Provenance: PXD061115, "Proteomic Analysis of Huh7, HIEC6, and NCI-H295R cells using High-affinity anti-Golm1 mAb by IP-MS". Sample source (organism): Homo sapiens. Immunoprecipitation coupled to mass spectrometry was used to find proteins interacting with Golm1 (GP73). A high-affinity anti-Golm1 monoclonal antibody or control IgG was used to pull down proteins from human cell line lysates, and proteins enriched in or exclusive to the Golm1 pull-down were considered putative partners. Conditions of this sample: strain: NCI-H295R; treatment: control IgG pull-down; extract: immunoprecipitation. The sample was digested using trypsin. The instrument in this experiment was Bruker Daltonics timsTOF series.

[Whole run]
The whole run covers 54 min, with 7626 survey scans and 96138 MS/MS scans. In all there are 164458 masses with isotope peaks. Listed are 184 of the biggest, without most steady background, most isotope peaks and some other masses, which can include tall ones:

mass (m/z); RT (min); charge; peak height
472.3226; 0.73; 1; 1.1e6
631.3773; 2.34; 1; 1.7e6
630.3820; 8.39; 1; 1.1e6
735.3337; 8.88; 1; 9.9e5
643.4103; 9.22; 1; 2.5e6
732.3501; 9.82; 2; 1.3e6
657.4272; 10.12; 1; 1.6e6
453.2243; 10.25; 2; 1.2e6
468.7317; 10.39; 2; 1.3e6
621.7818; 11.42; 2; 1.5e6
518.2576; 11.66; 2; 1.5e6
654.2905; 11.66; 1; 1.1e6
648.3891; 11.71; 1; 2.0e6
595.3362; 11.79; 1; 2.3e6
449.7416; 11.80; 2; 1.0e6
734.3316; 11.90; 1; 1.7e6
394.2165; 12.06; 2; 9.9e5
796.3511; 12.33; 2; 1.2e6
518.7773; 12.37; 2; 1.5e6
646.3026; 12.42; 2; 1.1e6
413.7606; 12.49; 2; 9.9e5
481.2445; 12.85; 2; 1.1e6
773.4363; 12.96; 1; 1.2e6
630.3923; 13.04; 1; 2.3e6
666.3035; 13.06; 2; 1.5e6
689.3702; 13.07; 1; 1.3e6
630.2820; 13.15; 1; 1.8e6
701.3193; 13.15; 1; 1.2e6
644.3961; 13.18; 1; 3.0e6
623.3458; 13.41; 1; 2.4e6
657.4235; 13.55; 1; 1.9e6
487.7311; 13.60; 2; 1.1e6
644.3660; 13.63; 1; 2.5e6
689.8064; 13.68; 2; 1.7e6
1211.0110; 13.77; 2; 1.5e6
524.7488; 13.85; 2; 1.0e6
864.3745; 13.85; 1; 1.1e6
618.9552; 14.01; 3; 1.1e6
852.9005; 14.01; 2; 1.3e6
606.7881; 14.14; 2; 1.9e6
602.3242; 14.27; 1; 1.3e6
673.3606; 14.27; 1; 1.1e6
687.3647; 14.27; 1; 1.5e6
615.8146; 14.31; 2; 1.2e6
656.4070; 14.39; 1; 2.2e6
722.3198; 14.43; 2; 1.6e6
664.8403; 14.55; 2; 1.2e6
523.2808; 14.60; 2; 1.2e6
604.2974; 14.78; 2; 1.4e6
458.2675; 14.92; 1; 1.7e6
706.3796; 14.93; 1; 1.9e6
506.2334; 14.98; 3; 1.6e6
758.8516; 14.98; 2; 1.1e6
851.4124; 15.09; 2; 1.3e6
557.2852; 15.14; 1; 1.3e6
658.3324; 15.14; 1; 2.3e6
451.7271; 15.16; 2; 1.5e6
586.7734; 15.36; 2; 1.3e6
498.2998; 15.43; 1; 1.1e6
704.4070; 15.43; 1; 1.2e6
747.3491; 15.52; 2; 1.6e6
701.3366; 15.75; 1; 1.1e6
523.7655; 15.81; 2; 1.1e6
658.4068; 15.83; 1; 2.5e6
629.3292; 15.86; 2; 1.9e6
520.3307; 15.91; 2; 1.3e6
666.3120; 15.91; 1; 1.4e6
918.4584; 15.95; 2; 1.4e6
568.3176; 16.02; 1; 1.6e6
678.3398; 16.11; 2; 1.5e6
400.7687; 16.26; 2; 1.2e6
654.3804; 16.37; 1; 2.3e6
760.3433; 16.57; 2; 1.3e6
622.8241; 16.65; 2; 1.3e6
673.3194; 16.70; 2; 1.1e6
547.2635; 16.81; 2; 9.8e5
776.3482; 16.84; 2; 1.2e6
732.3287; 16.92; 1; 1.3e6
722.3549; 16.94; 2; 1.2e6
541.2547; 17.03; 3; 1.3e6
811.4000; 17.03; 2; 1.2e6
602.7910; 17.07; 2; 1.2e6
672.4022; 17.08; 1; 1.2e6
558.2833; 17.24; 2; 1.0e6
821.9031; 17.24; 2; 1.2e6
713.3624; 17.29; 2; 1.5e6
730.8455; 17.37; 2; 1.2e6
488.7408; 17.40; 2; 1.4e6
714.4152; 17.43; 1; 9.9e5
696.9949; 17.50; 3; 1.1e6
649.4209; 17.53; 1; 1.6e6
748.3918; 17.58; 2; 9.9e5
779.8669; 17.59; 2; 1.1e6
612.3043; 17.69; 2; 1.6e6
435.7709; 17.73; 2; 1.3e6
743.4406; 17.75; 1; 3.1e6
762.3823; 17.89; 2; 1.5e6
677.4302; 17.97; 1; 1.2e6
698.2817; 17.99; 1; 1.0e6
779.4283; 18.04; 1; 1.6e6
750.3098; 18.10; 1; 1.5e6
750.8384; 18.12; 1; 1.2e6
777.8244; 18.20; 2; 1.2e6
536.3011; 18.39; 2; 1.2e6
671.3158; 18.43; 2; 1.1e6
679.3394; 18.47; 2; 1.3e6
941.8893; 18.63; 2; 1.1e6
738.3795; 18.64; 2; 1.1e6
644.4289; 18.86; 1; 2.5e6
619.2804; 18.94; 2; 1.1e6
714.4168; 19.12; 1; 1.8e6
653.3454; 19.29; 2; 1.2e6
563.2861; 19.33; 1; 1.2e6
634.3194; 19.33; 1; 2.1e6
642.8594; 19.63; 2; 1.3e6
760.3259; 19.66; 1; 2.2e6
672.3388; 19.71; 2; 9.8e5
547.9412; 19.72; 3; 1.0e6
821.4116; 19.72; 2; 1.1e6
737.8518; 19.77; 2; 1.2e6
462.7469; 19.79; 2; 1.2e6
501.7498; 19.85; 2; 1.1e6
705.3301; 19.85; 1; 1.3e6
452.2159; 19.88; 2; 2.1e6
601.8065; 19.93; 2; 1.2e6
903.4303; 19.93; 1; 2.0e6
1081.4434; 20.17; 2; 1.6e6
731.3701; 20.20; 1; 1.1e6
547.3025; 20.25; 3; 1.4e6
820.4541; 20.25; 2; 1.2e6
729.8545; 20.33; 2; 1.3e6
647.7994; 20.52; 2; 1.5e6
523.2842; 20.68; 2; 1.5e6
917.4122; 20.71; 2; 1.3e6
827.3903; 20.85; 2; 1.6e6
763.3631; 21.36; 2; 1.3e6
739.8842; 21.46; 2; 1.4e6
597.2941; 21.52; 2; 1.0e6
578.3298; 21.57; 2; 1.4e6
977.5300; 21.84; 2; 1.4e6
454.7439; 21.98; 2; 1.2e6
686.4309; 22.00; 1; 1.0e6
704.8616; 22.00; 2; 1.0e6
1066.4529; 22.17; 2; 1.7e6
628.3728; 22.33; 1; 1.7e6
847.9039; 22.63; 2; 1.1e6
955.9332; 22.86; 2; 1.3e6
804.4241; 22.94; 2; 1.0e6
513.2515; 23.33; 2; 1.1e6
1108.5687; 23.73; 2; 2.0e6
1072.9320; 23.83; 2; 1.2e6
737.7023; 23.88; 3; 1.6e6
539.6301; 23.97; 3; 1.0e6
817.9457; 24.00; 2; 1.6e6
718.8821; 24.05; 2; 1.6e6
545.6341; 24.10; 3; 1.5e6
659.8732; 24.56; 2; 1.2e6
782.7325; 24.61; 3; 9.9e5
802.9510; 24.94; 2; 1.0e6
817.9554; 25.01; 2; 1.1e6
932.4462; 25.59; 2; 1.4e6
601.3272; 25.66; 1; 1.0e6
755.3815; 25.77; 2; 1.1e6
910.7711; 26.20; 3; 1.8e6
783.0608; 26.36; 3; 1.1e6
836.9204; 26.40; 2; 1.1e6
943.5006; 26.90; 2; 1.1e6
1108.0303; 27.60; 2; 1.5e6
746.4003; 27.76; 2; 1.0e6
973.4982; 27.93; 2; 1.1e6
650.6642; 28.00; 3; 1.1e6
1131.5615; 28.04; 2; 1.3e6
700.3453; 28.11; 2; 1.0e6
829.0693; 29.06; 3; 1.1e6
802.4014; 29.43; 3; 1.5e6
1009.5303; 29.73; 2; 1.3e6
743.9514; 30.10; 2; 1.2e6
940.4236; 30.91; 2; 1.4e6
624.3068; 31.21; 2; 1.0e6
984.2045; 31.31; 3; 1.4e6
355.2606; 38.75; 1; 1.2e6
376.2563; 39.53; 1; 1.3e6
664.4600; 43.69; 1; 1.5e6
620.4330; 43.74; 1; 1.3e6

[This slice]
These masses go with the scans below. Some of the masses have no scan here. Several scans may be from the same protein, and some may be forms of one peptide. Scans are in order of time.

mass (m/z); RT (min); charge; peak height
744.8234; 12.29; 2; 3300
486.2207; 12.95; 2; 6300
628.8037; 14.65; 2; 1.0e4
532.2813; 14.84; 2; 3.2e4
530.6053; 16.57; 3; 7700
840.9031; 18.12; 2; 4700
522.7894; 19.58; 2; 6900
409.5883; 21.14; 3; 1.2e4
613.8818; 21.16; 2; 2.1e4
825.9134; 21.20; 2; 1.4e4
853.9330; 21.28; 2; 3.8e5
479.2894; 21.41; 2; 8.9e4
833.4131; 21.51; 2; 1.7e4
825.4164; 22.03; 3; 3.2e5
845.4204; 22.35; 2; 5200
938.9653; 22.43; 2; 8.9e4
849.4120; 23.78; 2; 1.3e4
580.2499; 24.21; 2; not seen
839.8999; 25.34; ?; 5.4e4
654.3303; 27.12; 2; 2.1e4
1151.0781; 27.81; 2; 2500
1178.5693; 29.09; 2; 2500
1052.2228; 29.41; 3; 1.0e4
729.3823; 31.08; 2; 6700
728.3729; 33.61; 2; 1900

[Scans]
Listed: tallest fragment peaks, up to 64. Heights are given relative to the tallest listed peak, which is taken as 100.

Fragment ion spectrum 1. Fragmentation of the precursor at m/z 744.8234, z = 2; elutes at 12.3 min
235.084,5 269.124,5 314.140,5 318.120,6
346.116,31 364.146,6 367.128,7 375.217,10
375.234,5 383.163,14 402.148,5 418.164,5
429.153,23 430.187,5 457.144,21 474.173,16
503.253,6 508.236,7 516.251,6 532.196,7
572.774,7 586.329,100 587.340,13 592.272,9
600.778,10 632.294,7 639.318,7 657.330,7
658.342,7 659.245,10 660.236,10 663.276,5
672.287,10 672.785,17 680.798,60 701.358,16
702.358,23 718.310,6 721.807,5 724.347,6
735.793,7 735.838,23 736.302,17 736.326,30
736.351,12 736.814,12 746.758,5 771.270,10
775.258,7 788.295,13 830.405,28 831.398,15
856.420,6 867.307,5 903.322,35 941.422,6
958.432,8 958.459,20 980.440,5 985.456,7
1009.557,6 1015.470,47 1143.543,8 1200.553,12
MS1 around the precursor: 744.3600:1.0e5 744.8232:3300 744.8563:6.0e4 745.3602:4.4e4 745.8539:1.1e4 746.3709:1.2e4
Leading candidate: GAC(cam)GQGQEDPNSLR
Estimated confidence: 99%
Source protein: Serine protease HTRA1 (HTRA1, Q92743)
Ion assignments: 318.120 -> a4; 346.116 -> b4; 375.234 -> y3; 457.144 -> b5-NH3; 474.173 -> b5; 508.236 -> y9++; 586.329 -> y5; 592.272 -> y11-NH3++; 600.778 -> y11++; 659.245 -> b7; 672.287 -> y12-NH3++; 680.798 -> y12++; 701.358 -> y6; 735.838 -> parent-H2O++; 736.326 -> parent-NH3++; 771.270 -> b8-NH3; 788.295 -> b8; 830.405 -> y7; 903.322 -> b9; 941.422 -> y8-NH3; 958.459 -> y8; 1015.470 -> y9; 1143.543 -> y10; 1200.553 -> y11

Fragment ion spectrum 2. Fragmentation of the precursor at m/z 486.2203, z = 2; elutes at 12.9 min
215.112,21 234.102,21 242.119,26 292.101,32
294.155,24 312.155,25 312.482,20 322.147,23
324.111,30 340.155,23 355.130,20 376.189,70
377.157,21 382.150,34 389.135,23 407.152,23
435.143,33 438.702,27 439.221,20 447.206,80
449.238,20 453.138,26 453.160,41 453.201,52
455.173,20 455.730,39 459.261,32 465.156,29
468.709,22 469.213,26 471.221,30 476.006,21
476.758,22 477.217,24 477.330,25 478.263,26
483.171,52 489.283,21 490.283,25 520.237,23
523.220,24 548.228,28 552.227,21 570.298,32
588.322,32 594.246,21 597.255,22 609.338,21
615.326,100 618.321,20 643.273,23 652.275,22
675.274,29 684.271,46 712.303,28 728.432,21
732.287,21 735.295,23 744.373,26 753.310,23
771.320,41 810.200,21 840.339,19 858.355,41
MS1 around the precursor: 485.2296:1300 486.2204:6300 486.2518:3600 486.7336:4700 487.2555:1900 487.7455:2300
Leading candidate: LSEELSGGR, carrying an aluminium ion in place of three protons (+23.958 Da) at an undetermined site
Estimated confidence: 90%
Source protein: Actin-related protein 3 (ACTR3, P61158) (or a close relative)
Ion assignments: 215.112 -> y2-NH3; 376.189 -> y4; 377.157 -> y7-H2O++; 455.173 -> a4; 465.156 -> b4-H2O; 477.217 -> parent-H2O++; 483.171 -> b4; 489.283 -> y5; 618.321 -> y6; 753.310 -> y7-H2O; 771.320 -> y7; 840.339 -> y8-H2O; 858.355 -> y8

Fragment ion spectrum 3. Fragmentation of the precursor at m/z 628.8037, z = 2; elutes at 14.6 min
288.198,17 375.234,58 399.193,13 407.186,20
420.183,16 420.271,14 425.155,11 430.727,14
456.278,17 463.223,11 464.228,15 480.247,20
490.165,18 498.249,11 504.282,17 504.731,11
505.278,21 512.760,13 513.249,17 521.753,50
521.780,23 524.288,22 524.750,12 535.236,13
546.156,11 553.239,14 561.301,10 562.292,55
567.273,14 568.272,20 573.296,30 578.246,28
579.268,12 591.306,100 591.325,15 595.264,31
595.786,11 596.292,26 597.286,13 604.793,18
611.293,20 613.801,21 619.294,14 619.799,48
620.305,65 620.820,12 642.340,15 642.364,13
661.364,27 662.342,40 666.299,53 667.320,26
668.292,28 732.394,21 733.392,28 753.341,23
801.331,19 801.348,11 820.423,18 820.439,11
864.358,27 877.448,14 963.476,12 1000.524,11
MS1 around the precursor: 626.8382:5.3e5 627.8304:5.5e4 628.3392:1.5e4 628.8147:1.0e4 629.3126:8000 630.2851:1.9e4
Leading candidate: VDKLDASESLR with an aluminium ion in place of three protons (+23.958 Da); the site is not settled
Estimated confidence: 90%
Source protein: Clathrin heavy chain 1 (CLTC, Q00610)
Ion assignments: 288.198 -> y2; 375.234 -> y3; 456.278 -> b4; 504.282 -> y4; 512.760 -> y9-H2O++; 513.249 -> y9-NH3++; 521.753 -> y9++; 573.296 -> y5-H2O; 578.246 -> b5-NH3; 579.268 -> y10++; 591.306 -> y5; 595.264 -> b5; 619.799 -> parent-H2O++; 620.305 -> parent-H2O++ isotope; 662.342 -> y6; 666.299 -> b6; 753.341 -> b7; 801.331 -> y7; 864.358 -> b8-H2O

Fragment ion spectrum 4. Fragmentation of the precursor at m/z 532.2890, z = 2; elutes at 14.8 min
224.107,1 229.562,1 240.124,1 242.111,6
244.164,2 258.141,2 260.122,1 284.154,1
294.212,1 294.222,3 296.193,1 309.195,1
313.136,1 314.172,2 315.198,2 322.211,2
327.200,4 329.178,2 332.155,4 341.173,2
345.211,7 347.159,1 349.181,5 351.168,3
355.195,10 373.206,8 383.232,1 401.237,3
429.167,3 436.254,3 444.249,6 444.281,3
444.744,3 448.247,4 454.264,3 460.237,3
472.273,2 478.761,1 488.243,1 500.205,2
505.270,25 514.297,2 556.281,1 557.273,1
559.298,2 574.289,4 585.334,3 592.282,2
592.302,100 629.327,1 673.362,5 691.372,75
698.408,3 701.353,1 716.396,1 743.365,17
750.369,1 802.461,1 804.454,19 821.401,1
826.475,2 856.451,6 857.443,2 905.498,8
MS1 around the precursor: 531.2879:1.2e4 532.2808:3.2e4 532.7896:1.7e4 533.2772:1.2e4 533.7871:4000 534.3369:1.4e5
Leading candidate: TTGIVSTTQR
Estimated confidence: 80%
Alternatives: TGTIVSTTQR, 10%
The order of two neighbouring residues is in doubt.
Source protein: Serine protease HTRA1 (HTRA1, Q92743), if the peptide is right
Ion assignments (first sequence): 242.111 -> b3-H2O; 260.122 -> b3; 345.211 -> a4; 355.195 -> b4-H2O; 373.206 -> b4; 401.237 -> internal IVST; 444.281 -> a5; 454.264 -> b5-H2O; 472.273 -> b5; 488.243 -> y4-NH3; 505.270 -> y4; 574.289 -> y5-H2O; 592.302 -> y5; 673.362 -> y6-H2O; 691.372 -> y6; 804.454 -> y7

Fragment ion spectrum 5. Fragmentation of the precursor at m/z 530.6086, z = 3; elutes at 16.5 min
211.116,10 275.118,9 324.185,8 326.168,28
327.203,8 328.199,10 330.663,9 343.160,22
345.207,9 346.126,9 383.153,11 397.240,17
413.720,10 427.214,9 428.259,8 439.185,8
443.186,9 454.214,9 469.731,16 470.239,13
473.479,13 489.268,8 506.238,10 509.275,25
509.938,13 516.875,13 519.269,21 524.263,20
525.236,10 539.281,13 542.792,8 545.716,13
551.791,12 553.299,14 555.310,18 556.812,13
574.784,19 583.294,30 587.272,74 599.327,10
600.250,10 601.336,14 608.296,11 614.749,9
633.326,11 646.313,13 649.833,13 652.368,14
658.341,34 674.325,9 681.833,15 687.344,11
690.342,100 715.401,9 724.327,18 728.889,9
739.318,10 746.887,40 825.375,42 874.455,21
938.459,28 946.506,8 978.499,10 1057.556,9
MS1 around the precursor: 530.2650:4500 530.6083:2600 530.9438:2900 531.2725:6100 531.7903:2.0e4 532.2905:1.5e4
Leading candidate: PIDVQVITHHM(ox)QR
Estimated confidence: 90%
Alternatives: PIDVQVITHH(ox)MQR, 5%
Localization is not certain.
Source protein: Actin-related protein 3 (ACTR3, P61158)
Ion assignments (first sequence): 326.168 -> b3; 327.203 -> internal VQV; 343.160 -> internal DVQ; 469.731 -> y7++; 509.275 -> parent-CH4SO+++; 519.269 -> y8++; 553.299 -> b5; 574.784 -> y9-NH3++; 583.294 -> y9++; 587.272 -> y4; 652.368 -> b6; 658.341 -> y11-CH4SO++; 681.833 -> y11-NH3++; 690.342 -> y11++; 724.327 -> y5; 746.887 -> y12++; 825.375 -> y6; 874.455 -> y7-CH4SO; 938.459 -> y7

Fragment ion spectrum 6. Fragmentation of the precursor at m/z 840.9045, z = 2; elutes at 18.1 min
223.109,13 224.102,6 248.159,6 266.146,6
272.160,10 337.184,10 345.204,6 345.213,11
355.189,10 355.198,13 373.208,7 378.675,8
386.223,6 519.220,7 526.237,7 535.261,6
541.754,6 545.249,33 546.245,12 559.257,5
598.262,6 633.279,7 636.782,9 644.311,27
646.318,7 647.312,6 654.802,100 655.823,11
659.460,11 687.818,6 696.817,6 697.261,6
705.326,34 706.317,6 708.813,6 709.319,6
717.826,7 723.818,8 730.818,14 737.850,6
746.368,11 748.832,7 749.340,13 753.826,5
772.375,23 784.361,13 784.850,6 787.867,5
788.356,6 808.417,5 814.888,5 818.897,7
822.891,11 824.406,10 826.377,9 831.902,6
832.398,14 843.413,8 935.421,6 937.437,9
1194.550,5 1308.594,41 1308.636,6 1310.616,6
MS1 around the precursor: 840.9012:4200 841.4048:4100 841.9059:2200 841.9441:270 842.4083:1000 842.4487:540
Leading candidate: LASTPEFYQVC(cam)HTK
Estimated confidence: 99%
Source protein: Actin-related protein 3 (ACTR3, P61158)
Ion assignments: 248.159 -> y2; 272.160 -> b3; 345.213 -> a4; 355.198 -> b4-H2O; 373.208 -> b4; 541.754 -> y8++; 545.249 -> y4; 644.311 -> y5; 654.802 -> y10++; 696.817 -> y11-NH3++; 705.326 -> y11++; 708.813 -> b12-NH3++; 709.319 -> b12-NH3++ isotope; 746.368 -> b7; 748.832 -> y12++; 749.340 -> y12++ isotope; 772.375 -> y6; 784.361 -> y13++; 831.902 -> parent-H2O++; 832.398 -> parent-NH3++; 935.421 -> y7; 1308.594 -> y10

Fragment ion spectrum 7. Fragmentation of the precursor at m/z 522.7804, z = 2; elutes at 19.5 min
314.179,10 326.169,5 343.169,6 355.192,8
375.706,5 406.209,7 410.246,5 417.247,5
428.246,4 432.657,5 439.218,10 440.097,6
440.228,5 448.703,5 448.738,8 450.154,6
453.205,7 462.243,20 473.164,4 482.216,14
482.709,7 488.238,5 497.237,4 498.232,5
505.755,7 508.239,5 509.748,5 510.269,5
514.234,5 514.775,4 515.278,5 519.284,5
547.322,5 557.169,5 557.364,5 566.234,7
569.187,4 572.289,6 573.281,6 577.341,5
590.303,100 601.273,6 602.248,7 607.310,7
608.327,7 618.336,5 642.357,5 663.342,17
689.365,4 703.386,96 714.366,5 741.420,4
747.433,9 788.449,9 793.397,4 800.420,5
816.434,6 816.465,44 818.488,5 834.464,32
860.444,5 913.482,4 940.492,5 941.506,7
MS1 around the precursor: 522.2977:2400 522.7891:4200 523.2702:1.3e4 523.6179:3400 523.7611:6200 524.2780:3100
Leading candidate: NNIIQTWR
Estimated confidence: 75%
Source protein: Glycine--tRNA ligase (GARS1, P41250), if the peptide is right
Ion assignments: 314.179 -> a3; 462.243 -> y3; 572.289 -> y4-H2O; 573.281 -> y4-NH3; 590.303 -> y4; 703.386 -> y5; 816.465 -> y6; 913.482 -> y7-NH3

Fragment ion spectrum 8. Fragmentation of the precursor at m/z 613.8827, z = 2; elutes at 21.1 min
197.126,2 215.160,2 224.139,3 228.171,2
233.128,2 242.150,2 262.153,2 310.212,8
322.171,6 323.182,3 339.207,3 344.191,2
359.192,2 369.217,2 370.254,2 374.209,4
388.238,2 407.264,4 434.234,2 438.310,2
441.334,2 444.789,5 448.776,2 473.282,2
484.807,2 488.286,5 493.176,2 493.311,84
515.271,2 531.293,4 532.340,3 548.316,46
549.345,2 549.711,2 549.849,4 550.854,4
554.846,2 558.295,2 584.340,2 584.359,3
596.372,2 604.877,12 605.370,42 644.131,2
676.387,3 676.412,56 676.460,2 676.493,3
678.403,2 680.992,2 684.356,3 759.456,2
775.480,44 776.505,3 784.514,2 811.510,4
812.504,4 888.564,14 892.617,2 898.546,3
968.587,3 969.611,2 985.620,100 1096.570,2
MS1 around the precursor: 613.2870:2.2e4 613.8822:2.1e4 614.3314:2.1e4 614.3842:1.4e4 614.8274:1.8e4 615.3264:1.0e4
Leading candidate: QLPLVKPYLR
Estimated confidence: 99%
Source protein: Clathrin heavy chain 1 (CLTC, Q00610) (or a close relative)
Ion assignments: 224.139 -> b2-H2O; 228.171 -> internal VK; 242.150 -> b2; 310.212 -> internal PLV; 322.171 -> b3-NH3; 339.207 -> b3; 374.209 -> internal PYL; 388.238 -> y6++; 434.234 -> y3-NH3; 444.789 -> y7++; 484.807 -> y8-NH3++; 488.286 -> internal VKPY; 493.311 -> y8++; 531.293 -> y4-NH3; 548.316 -> y4; 549.849 -> y9++; 604.877 -> parent-H2O++; 605.370 -> parent-NH3++; 676.412 -> y5; 775.480 -> y6; 776.505 -> b7; 888.564 -> y7; 968.587 -> y8-NH3; 985.620 -> y8

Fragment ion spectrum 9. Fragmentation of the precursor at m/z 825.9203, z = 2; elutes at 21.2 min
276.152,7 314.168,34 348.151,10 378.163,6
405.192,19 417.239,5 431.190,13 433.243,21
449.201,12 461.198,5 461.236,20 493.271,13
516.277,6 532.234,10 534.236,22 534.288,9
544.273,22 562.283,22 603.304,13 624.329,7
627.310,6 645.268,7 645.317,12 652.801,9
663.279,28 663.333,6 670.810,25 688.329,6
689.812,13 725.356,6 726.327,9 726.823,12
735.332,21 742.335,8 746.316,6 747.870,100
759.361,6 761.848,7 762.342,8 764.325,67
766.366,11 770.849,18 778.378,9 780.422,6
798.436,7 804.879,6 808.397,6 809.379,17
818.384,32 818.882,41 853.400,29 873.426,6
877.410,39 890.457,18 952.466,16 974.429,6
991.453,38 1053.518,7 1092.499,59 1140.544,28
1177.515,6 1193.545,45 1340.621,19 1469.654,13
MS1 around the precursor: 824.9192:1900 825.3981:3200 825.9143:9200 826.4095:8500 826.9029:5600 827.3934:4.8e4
Leading candidate: GVPASVSTVSYGELER
Estimated confidence: 99%
Source protein: Isoform 2 of Myosin-14 (MYH14, Q7Z406-2)
Ion assignments: 417.239 -> y3; 493.271 -> b6-H2O; 603.304 -> y5; 747.870 -> y14++; 766.366 -> y6; 780.422 -> b9-H2O; 798.436 -> b9; 853.400 -> y7; 952.466 -> y8; 1053.518 -> y9; 1140.544 -> y10

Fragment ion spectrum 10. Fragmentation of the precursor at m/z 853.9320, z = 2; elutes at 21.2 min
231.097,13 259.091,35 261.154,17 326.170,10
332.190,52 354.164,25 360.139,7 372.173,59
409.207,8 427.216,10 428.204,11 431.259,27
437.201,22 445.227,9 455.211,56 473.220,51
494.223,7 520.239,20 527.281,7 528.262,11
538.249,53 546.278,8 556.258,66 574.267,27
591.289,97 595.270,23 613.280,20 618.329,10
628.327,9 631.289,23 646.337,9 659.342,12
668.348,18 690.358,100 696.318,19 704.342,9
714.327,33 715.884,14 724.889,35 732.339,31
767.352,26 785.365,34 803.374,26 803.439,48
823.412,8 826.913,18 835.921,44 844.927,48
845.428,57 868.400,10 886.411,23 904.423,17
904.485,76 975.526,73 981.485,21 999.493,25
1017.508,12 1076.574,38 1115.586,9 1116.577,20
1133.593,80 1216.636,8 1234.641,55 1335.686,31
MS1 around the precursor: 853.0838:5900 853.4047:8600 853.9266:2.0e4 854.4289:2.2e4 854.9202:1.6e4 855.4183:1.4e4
Leading candidate: EELTTGTATIVC(cam)VANK
Estimated confidence: 99%
Ion assignments: 231.097 -> a2; 259.091 -> b2; 261.154 -> y2; 332.190 -> y3; 354.164 -> b3-H2O; 372.173 -> b3; 431.259 -> y4; 445.227 -> a4; 455.211 -> b4-H2O; 473.220 -> b4; 546.278 -> a5; 556.258 -> b5-H2O; 574.267 -> b5; 591.289 -> y5; 613.280 -> b6-H2O; 631.289 -> b6; 659.342 -> y13-H2O++; 668.348 -> y13++; 690.358 -> y6; 704.342 -> a7; 714.327 -> b7-H2O; 715.884 -> y14-H2O++; 724.889 -> y14++; 732.339 -> b7; 785.365 -> b8-H2O; 803.374 -> b8; 803.439 -> y7; 844.927 -> parent-H2O++; 845.428 -> parent-H2O++ isotope; 886.411 -> b9-H2O; 904.423 -> b9; 904.485 -> y8; 975.526 -> y9; 999.493 -> b10-H2O; 1017.508 -> b10; 1076.574 -> y10; 1115.586 -> y11-H2O; 1116.577 -> b11; 1133.593 -> y11; 1216.636 -> y12-H2O; 1234.641 -> y12; 1335.686 -> y13

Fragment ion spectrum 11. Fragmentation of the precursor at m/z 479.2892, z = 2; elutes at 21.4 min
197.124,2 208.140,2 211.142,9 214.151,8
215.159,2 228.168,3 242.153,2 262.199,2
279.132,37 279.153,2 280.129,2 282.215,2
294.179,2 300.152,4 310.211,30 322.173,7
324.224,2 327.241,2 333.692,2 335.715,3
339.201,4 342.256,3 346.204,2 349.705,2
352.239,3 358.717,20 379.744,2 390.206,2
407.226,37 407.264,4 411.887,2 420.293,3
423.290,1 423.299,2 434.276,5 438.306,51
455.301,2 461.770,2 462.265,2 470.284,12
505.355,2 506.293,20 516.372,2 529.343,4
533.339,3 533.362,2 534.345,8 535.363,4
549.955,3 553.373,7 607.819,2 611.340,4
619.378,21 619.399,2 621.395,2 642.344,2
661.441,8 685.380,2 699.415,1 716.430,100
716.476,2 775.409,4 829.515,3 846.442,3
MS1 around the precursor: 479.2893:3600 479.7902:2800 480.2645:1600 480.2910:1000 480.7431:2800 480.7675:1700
Against scan 8, this peptide measures about 269.19 Da lighter. Recurring here: scan 8's b3. Shifted by that mass: scan 8's y4 to 279.132 (y2 here), y5 to 407.226 (y3 here), y6 to 506.293 (y4 here), y7 to 619.378 (y5 here), y8 to 716.430 (y6 here).
Leading candidate: QLPLVKPY
Estimated confidence: 99%
Source protein: Clathrin heavy chain 1 (CLTC, Q00610) (or a close relative)
Ion assignments: 211.142 -> internal LP; 214.151 -> a2; 228.168 -> internal VK; 279.132 -> y2; 310.211 -> internal PLV; 322.173 -> b3-NH3; 324.224 -> internal LPL; 339.201 -> b3; 358.717 -> y6++; 379.744 -> b7-H2O++; 407.226 -> y3; 434.276 -> b4-H2O; 438.306 -> internal PLVK; 470.284 -> parent-H2O++; 506.293 -> y4; 533.339 -> b5-H2O; 619.378 -> y5; 661.441 -> b6-H2O; 716.430 -> y6; 829.515 -> y7

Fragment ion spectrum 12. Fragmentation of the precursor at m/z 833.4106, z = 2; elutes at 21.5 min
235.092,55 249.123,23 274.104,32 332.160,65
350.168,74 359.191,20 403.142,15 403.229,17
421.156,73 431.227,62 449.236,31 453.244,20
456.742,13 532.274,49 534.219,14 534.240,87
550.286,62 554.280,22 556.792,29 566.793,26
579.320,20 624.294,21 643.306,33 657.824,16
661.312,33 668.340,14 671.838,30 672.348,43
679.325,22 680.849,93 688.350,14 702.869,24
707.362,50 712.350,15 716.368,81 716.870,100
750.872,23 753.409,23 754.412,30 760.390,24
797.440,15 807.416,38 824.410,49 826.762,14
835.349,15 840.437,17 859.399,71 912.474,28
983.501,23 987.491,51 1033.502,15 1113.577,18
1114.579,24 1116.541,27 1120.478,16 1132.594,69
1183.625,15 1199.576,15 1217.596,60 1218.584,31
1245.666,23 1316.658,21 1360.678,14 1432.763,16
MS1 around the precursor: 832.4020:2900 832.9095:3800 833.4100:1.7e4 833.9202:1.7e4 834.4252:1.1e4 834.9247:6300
Leading candidate: no reliable match

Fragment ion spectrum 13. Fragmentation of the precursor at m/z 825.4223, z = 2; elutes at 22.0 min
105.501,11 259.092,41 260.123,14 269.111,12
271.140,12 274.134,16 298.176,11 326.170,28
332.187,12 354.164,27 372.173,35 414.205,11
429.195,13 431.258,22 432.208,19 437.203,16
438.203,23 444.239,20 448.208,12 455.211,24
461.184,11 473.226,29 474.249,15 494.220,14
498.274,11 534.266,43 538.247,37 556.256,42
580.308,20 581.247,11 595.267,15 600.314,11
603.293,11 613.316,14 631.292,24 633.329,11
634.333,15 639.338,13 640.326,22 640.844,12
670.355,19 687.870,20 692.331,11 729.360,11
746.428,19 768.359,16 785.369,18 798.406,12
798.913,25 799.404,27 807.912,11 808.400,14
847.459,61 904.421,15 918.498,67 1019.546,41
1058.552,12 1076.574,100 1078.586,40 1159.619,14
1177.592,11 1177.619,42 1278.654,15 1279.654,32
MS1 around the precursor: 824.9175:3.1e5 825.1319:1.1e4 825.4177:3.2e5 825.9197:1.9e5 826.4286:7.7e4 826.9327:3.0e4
Compared with scan 10, the neutral mass is about 57.02 Da lighter. Recurring here: that scan's b2, b3, b4, b6, b9, y3 and y4. Moved by the same mass: scan 10's y5 to 534.266, y6 to 633.329, y7 to 746.428, y8 to 847.459, y9 to 918.498.
Leading candidate: EELTTGTATIVCVANK
Estimated confidence: 99%
Ion assignments: 259.092 -> b2; 260.123 -> internal TTG; 332.187 -> y3; 354.164 -> b3-H2O; 372.173 -> b3; 431.258 -> y4; 455.211 -> b4-H2O; 473.226 -> b4; 534.266 -> y5; 556.256 -> b5-H2O; 580.308 -> y12-H2O++; 603.293 -> a6; 631.292 -> b6; 633.329 -> y6; 687.870 -> y14-NH3++; 746.428 -> y7; 785.369 -> b8-H2O; 847.459 -> y8; 904.421 -> b9; 918.498 -> y9; 1019.546 -> y10; 1058.552 -> y11-H2O; 1076.574 -> y11; 1159.619 -> y12-H2O; 1177.619 -> y12; 1278.654 -> y13

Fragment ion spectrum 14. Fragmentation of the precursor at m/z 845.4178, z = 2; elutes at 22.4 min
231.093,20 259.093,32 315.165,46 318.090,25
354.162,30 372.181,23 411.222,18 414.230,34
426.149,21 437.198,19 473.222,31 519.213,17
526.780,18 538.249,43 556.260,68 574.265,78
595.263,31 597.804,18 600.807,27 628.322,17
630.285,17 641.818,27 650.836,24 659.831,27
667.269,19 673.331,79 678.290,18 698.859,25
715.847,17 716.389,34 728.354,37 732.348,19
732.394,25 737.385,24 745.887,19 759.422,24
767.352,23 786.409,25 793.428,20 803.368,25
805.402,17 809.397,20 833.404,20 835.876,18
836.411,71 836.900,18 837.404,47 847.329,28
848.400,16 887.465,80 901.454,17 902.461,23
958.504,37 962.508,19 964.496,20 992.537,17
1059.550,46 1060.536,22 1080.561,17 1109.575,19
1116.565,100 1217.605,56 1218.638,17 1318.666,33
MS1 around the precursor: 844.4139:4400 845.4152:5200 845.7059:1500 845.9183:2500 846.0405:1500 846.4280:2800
Compared with scan 10, this peptide measures about 17.03 Da lighter. Shared peaks include that scan's b2, b3, b4, b5, b7, b8 and b11. Shifted by that mass: scan 10's y3 to 315.165, y4 to 414.230, y6 to 673.331, y7 to 786.409, y8 to 887.465.
Leading candidate: EELTTGTATIVC(cam)VAN(-nh3)K
Estimated confidence: 75%
Ion assignments: 259.093 -> b2; 315.165 -> y3; 354.162 -> b3-H2O; 372.181 -> b3; 414.230 -> y4; 473.222 -> b4; 556.260 -> b5-H2O; 574.265 -> b5; 600.807 -> y12-NH3++; 650.836 -> y13-H2O++; 659.831 -> y13++; 673.331 -> y6; 716.389 -> y14++; 732.348 -> b7; 786.409 -> y7; 803.368 -> b8; 836.411 -> parent-H2O++; 836.900 -> parent-NH3++; 887.465 -> y8; 958.504 -> y9; 1059.550 -> y10; 1116.565 -> b11; 1217.605 -> y12; 1318.666 -> y13

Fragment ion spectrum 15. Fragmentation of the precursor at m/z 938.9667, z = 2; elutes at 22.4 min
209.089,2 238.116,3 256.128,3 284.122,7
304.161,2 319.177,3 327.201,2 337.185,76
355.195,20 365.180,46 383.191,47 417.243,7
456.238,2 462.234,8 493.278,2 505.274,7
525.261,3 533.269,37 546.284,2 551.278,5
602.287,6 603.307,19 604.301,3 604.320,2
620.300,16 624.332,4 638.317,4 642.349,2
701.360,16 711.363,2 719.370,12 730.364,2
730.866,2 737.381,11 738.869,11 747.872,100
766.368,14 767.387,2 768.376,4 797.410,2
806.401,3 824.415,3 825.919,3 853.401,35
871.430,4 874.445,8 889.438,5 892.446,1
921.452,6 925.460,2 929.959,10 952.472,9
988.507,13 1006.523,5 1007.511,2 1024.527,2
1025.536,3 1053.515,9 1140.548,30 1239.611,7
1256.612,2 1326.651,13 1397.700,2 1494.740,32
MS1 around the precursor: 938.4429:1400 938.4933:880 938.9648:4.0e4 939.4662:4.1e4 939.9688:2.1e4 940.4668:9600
Relative to scan 9, the neutral mass is about 226.09 Da heavier. The peaks in common include scan 9's y3, y5, y6, y7, y8, y9, y10 and y14++. Moved by the same mass: scan 9's b9 to 1024.527 (b11 here).
Leading candidate: EPGVPASVSTVSYGELER
Estimated confidence: 99%
Source protein: Isoform 2 of Myosin-14 (MYH14, Q7Z406-2)
Ion assignments: 209.089 -> b2-H2O; 256.128 -> a3; 284.122 -> b3; 304.161 -> y2; 355.195 -> a4; 365.180 -> b4-H2O; 383.191 -> b4; 417.243 -> y3; 462.234 -> b5-H2O; 533.269 -> b6-H2O; 546.284 -> y4; 551.278 -> b6; 603.307 -> y5; 620.300 -> b7-H2O; 638.317 -> b7; 719.370 -> b8-H2O; 737.381 -> b8; 738.869 -> y14-H2O++; 747.872 -> y14++; 766.368 -> y6; 797.410 -> y15++; 806.401 -> b9-H2O; 824.415 -> b9; 825.919 -> y16++; 853.401 -> y7; 874.445 -> y17++; 925.460 -> b10; 929.959 -> parent-H2O++; 952.472 -> y8; 1006.523 -> b11-H2O; 1024.527 -> b11; 1025.536 -> b11 isotope; 1053.515 -> y9; 1140.548 -> y10; 1239.611 -> y11; 1256.612 -> b13-H2O; 1326.651 -> y12; 1397.700 -> y13; 1494.740 -> y14

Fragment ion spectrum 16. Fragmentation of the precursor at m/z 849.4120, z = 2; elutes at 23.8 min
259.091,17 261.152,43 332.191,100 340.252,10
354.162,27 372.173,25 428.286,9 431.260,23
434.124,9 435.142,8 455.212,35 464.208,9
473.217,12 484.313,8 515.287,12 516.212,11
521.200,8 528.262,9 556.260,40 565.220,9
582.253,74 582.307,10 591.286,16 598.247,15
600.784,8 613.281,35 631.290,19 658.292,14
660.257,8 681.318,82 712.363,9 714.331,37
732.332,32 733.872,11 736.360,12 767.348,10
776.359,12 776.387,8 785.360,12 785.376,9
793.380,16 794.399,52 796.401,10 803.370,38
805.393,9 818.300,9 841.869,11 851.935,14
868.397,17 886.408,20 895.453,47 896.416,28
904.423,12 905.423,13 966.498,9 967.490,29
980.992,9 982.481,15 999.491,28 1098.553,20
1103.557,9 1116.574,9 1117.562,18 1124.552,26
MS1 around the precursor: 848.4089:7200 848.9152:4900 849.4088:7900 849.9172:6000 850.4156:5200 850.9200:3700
Compared with scan 10, the neutral mass is about 9.04 Da lighter. The peaks in common include scan 10's b6, b7, b8, b9, b11, y2, y3 and y4. Shifted by that mass: that scan's y5 to 582.253, y6 to 681.318, y7 to 794.399, y8 to 895.453, y9 to 966.498.
Leading candidate: EELTTGTATIVC(triox)VANK
Estimated confidence: 90%
Ion assignments: 259.091 -> b2; 261.152 -> y2; 332.191 -> y3; 354.162 -> b3-H2O; 372.173 -> b3; 431.260 -> y4; 455.212 -> b4-H2O; 473.217 -> b4; 556.260 -> b5-H2O; 565.220 -> y5-NH3; 582.253 -> y5; 613.281 -> b6-H2O; 631.290 -> b6; 681.318 -> y6; 714.331 -> b7-H2O; 732.332 -> b7; 776.387 -> y15-NH3++; 785.360 -> b8-H2O; 794.399 -> y7; 803.370 -> b8; 886.408 -> b9-H2O; 895.453 -> y8; 904.423 -> b9; 905.423 -> b9 isotope; 966.498 -> y9; 999.491 -> b10-H2O; 1098.553 -> b11-H2O; 1116.574 -> b11; 1124.552 -> y11

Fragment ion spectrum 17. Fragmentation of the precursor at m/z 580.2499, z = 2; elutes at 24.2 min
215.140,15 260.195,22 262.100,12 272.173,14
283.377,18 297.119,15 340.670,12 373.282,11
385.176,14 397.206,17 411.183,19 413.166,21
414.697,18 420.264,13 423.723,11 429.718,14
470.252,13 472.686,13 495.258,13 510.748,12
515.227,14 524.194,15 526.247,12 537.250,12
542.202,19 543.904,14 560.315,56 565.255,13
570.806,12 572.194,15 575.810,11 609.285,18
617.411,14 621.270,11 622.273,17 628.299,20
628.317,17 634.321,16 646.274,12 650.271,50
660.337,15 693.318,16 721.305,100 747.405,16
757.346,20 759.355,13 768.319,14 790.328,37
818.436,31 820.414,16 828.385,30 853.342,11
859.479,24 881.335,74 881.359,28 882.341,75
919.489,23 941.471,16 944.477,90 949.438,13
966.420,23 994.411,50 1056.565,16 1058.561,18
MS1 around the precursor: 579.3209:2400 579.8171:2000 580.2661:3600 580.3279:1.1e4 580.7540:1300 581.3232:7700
Leading candidate: REC(cam)FGAC(cam)LF
Estimated confidence: 95%
Source protein: Clathrin heavy chain 1 (CLTC, Q00610)
Ion assignments: 622.273 -> a5; 650.271 -> b5; 693.318 -> a6; 721.305 -> b6; 853.342 -> a7; 881.335 -> b7; 882.341 -> b7 isotope; 994.411 -> b8

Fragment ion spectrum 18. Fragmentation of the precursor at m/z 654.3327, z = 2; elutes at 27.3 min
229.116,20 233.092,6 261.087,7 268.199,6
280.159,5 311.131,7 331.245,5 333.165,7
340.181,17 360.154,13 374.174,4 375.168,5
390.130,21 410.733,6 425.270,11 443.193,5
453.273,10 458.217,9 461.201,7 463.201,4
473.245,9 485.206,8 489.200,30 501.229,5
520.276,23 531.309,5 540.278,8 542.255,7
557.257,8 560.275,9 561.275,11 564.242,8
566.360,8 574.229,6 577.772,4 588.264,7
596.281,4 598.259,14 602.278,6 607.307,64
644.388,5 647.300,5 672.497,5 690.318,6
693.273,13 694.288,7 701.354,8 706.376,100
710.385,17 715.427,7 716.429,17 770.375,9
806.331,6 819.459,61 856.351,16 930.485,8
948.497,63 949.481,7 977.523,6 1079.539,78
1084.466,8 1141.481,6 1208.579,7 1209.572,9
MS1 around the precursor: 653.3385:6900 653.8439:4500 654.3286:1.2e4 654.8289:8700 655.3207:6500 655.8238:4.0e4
Leading candidate: VEMEIVSMLEK
Estimated confidence: 99%
Source protein: Tropomodulin-1 (TMOD1, P28289)
Ion assignments: 229.116 -> b2; 233.092 -> internal EM-CO; 261.087 -> internal EM; 360.154 -> b3; 374.174 -> internal MEI; 390.130 -> internal EME; 461.201 -> a4; 489.200 -> b4; 520.276 -> y4; 540.278 -> y9++; 596.281 -> y10-NH3++; 602.278 -> b5; 607.307 -> y5; 701.354 -> b6; 706.376 -> y6; 770.375 -> b7-H2O; 819.459 -> y7; 930.485 -> y8-H2O; 948.497 -> y8; 1079.539 -> y9; 1208.579 -> y10
Likely co-fragmented peptide: EQADFALEALAK (2+, m/z 653.33): 531.309 -> y5; 644.388 -> y6; 715.427 -> y7; 977.523 -> y9

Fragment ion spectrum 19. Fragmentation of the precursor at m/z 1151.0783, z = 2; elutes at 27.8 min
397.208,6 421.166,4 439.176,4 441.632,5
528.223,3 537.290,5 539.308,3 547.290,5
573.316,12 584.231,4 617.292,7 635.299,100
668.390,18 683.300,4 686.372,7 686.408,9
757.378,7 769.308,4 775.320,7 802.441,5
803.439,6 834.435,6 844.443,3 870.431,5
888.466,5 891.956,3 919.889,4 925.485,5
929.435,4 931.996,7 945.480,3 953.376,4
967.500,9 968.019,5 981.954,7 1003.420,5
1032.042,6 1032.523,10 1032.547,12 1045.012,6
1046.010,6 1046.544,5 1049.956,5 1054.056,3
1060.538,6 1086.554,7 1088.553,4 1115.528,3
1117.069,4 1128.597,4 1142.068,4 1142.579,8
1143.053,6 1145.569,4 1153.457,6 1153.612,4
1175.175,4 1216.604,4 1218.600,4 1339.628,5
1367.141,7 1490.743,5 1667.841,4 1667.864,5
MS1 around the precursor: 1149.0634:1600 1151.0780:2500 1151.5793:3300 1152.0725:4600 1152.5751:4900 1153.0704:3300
Leading candidate: TLTGTVIDSGDGVTHVIPVAEGY
Estimated confidence: 90%
Source protein: Actin-related protein 3 (ACTR3, P61158)
Ion assignments: 397.208 -> internal PVAE; 421.166 -> y4-H2O; 439.176 -> y4; 573.316 -> b6; 617.292 -> y6-H2O; 635.299 -> y6; 668.390 -> b7-H2O; 686.408 -> b7; 888.466 -> b9; 931.996 -> b19++; 945.480 -> b10; 967.500 -> b20++; 1032.042 -> b21++; 1032.547 -> b21++ isotope; 1060.538 -> b22++; 1142.068 -> parent-H2O++; 1142.579 -> parent-NH3++; 1216.604 -> b13

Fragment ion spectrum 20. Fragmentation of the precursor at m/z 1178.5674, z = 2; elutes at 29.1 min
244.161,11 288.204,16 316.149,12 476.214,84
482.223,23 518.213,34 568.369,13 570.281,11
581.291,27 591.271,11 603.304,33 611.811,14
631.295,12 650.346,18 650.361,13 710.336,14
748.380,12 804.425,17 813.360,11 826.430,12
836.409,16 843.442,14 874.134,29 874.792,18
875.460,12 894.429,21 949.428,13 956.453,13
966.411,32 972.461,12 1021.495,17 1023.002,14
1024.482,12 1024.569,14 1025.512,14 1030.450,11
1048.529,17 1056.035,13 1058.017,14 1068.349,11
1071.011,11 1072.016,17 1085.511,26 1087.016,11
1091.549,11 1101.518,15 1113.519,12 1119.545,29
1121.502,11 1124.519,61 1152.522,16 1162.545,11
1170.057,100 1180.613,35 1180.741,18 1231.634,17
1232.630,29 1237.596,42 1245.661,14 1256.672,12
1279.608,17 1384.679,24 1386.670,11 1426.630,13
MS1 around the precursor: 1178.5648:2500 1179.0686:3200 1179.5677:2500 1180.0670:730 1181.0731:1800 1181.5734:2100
Leading candidate: SVN(deam)ESLNNLFITEEDYQALR
Estimated confidence: 75%
Source protein: Clathrin heavy chain 1 (CLTC, Q00610), if the peptide is right
Ion assignments: 288.204 -> y2; 518.213 -> b5; 631.295 -> b6; 650.361 -> y5; 894.429 -> y7; 972.461 -> b9; 1085.511 -> y18++; 1101.518 -> b10-H2O; 1119.545 -> b10; 1124.519 -> y9; 1170.057 -> parent-NH3++; 1232.630 -> b11; 1237.596 -> y10; 1384.679 -> y11

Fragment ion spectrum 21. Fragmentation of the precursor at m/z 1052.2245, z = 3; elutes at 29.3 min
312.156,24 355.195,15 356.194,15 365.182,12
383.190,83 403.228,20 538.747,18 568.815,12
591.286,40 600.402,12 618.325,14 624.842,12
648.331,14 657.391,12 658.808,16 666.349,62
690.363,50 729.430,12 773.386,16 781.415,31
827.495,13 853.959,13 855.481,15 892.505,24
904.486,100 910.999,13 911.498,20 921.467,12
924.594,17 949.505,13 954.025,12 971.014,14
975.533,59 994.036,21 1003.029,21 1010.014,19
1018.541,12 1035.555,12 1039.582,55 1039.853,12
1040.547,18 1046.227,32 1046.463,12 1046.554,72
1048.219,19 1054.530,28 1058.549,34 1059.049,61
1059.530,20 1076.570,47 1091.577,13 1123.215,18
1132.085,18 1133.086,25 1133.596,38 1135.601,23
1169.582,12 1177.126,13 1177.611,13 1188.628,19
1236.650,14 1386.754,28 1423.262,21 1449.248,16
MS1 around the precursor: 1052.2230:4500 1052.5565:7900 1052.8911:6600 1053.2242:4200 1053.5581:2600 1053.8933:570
Compared with scan 10, the neutral mass is about 1447.80 Da heavier. Recurring here: that scan's y5, y6, y8, y9, y10 and y11.
Leading candidate: DPVAPSVLLFPPSKEELTTGTATIVC(cam)VANK
Estimated confidence: 90%
Ion assignments: 312.156 -> b3; 355.195 -> a4; 365.182 -> b4-H2O; 383.190 -> b4; 591.286 -> y5; 648.331 -> b7-H2O; 666.349 -> b7; 690.363 -> y6; 853.959 -> b16++; 892.505 -> b9; 904.486 -> y8; 975.533 -> y9; 1003.029 -> b19-NH3++; 1010.014 -> y19++; 1039.582 -> b10; 1046.227 -> parent-H2O+++; 1046.554 -> parent-NH3+++; 1058.549 -> y20++; 1059.049 -> y20++ isotope; 1059.530 -> y10-NH3; 1076.570 -> y10; 1132.085 -> y21++; 1133.596 -> y11; 1188.628 -> y22++; 1236.650 -> y23-NH3++; 1386.754 -> y26++

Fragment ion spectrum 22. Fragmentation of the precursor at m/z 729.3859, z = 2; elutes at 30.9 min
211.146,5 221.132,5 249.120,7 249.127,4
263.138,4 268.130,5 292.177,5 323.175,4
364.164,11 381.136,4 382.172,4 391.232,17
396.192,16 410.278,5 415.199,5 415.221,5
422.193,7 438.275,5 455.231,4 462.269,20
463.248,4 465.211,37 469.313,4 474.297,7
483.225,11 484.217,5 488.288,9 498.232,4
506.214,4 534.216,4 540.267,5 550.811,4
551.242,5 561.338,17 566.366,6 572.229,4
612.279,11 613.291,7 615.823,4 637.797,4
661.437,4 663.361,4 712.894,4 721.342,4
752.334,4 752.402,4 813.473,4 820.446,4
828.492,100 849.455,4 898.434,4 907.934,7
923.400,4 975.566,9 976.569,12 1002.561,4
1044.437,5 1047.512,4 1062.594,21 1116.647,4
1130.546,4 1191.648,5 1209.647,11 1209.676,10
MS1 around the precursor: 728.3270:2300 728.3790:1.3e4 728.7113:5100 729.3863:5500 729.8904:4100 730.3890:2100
Leading candidate: TFFSFPAVVAPFK
Estimated confidence: 90%
Source protein: Glycine--tRNA ligase (GARS1, P41250)
Ion assignments: 221.132 -> a2; 249.120 -> b2; 364.164 -> internal FFS-H2O; 382.172 -> internal FFS; 391.232 -> y3; 396.192 -> b3; 462.269 -> y4; 465.211 -> b4-H2O; 483.225 -> b4; 488.288 -> y9++; 561.338 -> y5; 612.279 -> b5-H2O; 828.492 -> y8; 975.566 -> y9; 1062.594 -> y10; 1191.648 -> y11-H2O; 1209.676 -> y11

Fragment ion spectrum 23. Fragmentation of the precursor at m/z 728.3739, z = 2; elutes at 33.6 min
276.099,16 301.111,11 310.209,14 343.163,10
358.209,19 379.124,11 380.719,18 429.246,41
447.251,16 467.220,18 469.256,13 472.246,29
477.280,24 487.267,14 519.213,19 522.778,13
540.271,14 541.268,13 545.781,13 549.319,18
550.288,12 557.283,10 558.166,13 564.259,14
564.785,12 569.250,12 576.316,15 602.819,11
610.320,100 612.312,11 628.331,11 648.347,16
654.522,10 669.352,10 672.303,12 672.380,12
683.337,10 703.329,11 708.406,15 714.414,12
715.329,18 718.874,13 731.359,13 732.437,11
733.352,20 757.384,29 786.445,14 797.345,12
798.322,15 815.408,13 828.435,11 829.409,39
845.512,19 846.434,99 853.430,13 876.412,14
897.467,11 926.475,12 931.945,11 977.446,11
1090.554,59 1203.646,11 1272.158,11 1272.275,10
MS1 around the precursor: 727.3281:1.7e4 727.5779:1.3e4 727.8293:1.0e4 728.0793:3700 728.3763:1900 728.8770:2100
Leading candidate: LTLDNAAFPFLAY
Estimated confidence: 99%
Source protein: Transferrin receptor protein 1 (TFRC, P02786)
Ion assignments: 301.111 -> internal DNA; 310.209 -> b3-H2O; 343.163 -> internal LDN; 358.209 -> internal PFL; 429.246 -> internal PFLA; 540.271 -> b5-NH3; 557.283 -> b5; 610.320 -> y5; 628.331 -> b6; 757.384 -> y6; 828.435 -> y7; 829.409 -> b8-NH3; 846.434 -> b8; 926.475 -> b9-NH3; 1090.554 -> b10; 1203.646 -> b11

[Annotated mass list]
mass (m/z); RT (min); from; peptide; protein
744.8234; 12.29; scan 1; GAC(cam)GQGQEDPNSLR; HTRA1
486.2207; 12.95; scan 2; LSEELSGGR + an aluminium ion in place of three protons (+23.958 Da) (site open); ACTR3 (or a close relative)
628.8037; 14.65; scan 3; VDKLDASESLR, carrying an aluminium ion in place of three protons (+23.958 Da) at an undetermined site; CLTC
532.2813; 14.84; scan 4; TTGIVSTTQR (uncertain); HTRA1, if the peptide is right
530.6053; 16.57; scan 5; PIDVQVITHHM(ox)QR (site uncertain); ACTR3
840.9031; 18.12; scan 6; LASTPEFYQVC(cam)HTK; ACTR3
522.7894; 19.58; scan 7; NNIIQTWR (uncertain); GARS1, if the peptide is right
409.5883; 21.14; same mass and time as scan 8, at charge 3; QLPLVKPYLR; CLTC (or a close relative)
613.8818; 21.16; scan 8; QLPLVKPYLR; CLTC (or a close relative)
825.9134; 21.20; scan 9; GVPASVSTVSYGELER; MYH14
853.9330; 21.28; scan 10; EELTTGTATIVC(cam)VANK; -
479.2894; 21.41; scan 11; QLPLVKPY; CLTC (or a close relative)
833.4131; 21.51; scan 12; unassigned; -
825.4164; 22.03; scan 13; EELTTGTATIVCVANK; -
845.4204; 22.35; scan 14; EELTTGTATIVC(cam)VAN(-nh3)K (uncertain); -
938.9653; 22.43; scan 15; EPGVPASVSTVSYGELER; MYH14
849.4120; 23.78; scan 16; EELTTGTATIVC(triox)VANK; -
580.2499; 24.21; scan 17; REC(cam)FGAC(cam)LF; CLTC
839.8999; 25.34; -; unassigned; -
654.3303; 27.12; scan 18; VEMEIVSMLEK; TMOD1
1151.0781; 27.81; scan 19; TLTGTVIDSGDGVTHVIPVAEGY; ACTR3
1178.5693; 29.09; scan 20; SVN(deam)ESLNNLFITEEDYQALR (uncertain); CLTC, if the peptide is right
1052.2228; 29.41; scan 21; DPVAPSVLLFPPSKEELTTGTATIVC(cam)VANK; -
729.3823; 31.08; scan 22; TFFSFPAVVAPFK; GARS1
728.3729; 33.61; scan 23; LTLDNAAFPFLAY; TFRC

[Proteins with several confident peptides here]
- Scans 2, 5, 6 and 19: 4 peptides of Actin-related protein 3 (ACTR3, P61158). These scans cover residues 162-184, 349-357, 362-374 and 384-397 of its 418 residues. 1 of the peptides could also come from a close relative.
- Scans 3, 8, 11 and 17: 4 peptides of Clathrin heavy chain 1 (CLTC, Q00610). These scans cover residues 1444-1453, 1563-1571 and 1610-1620 of its 1675 residues. 2 of the peptides could also come from a close relative. Scan 20 may belong here too.
- Scans 9 and 15: 2 peptides of Isoform 2 of Myosin-14 (MYH14, Q7Z406-2). These scans cover residues 227-244 of its 2036 residues.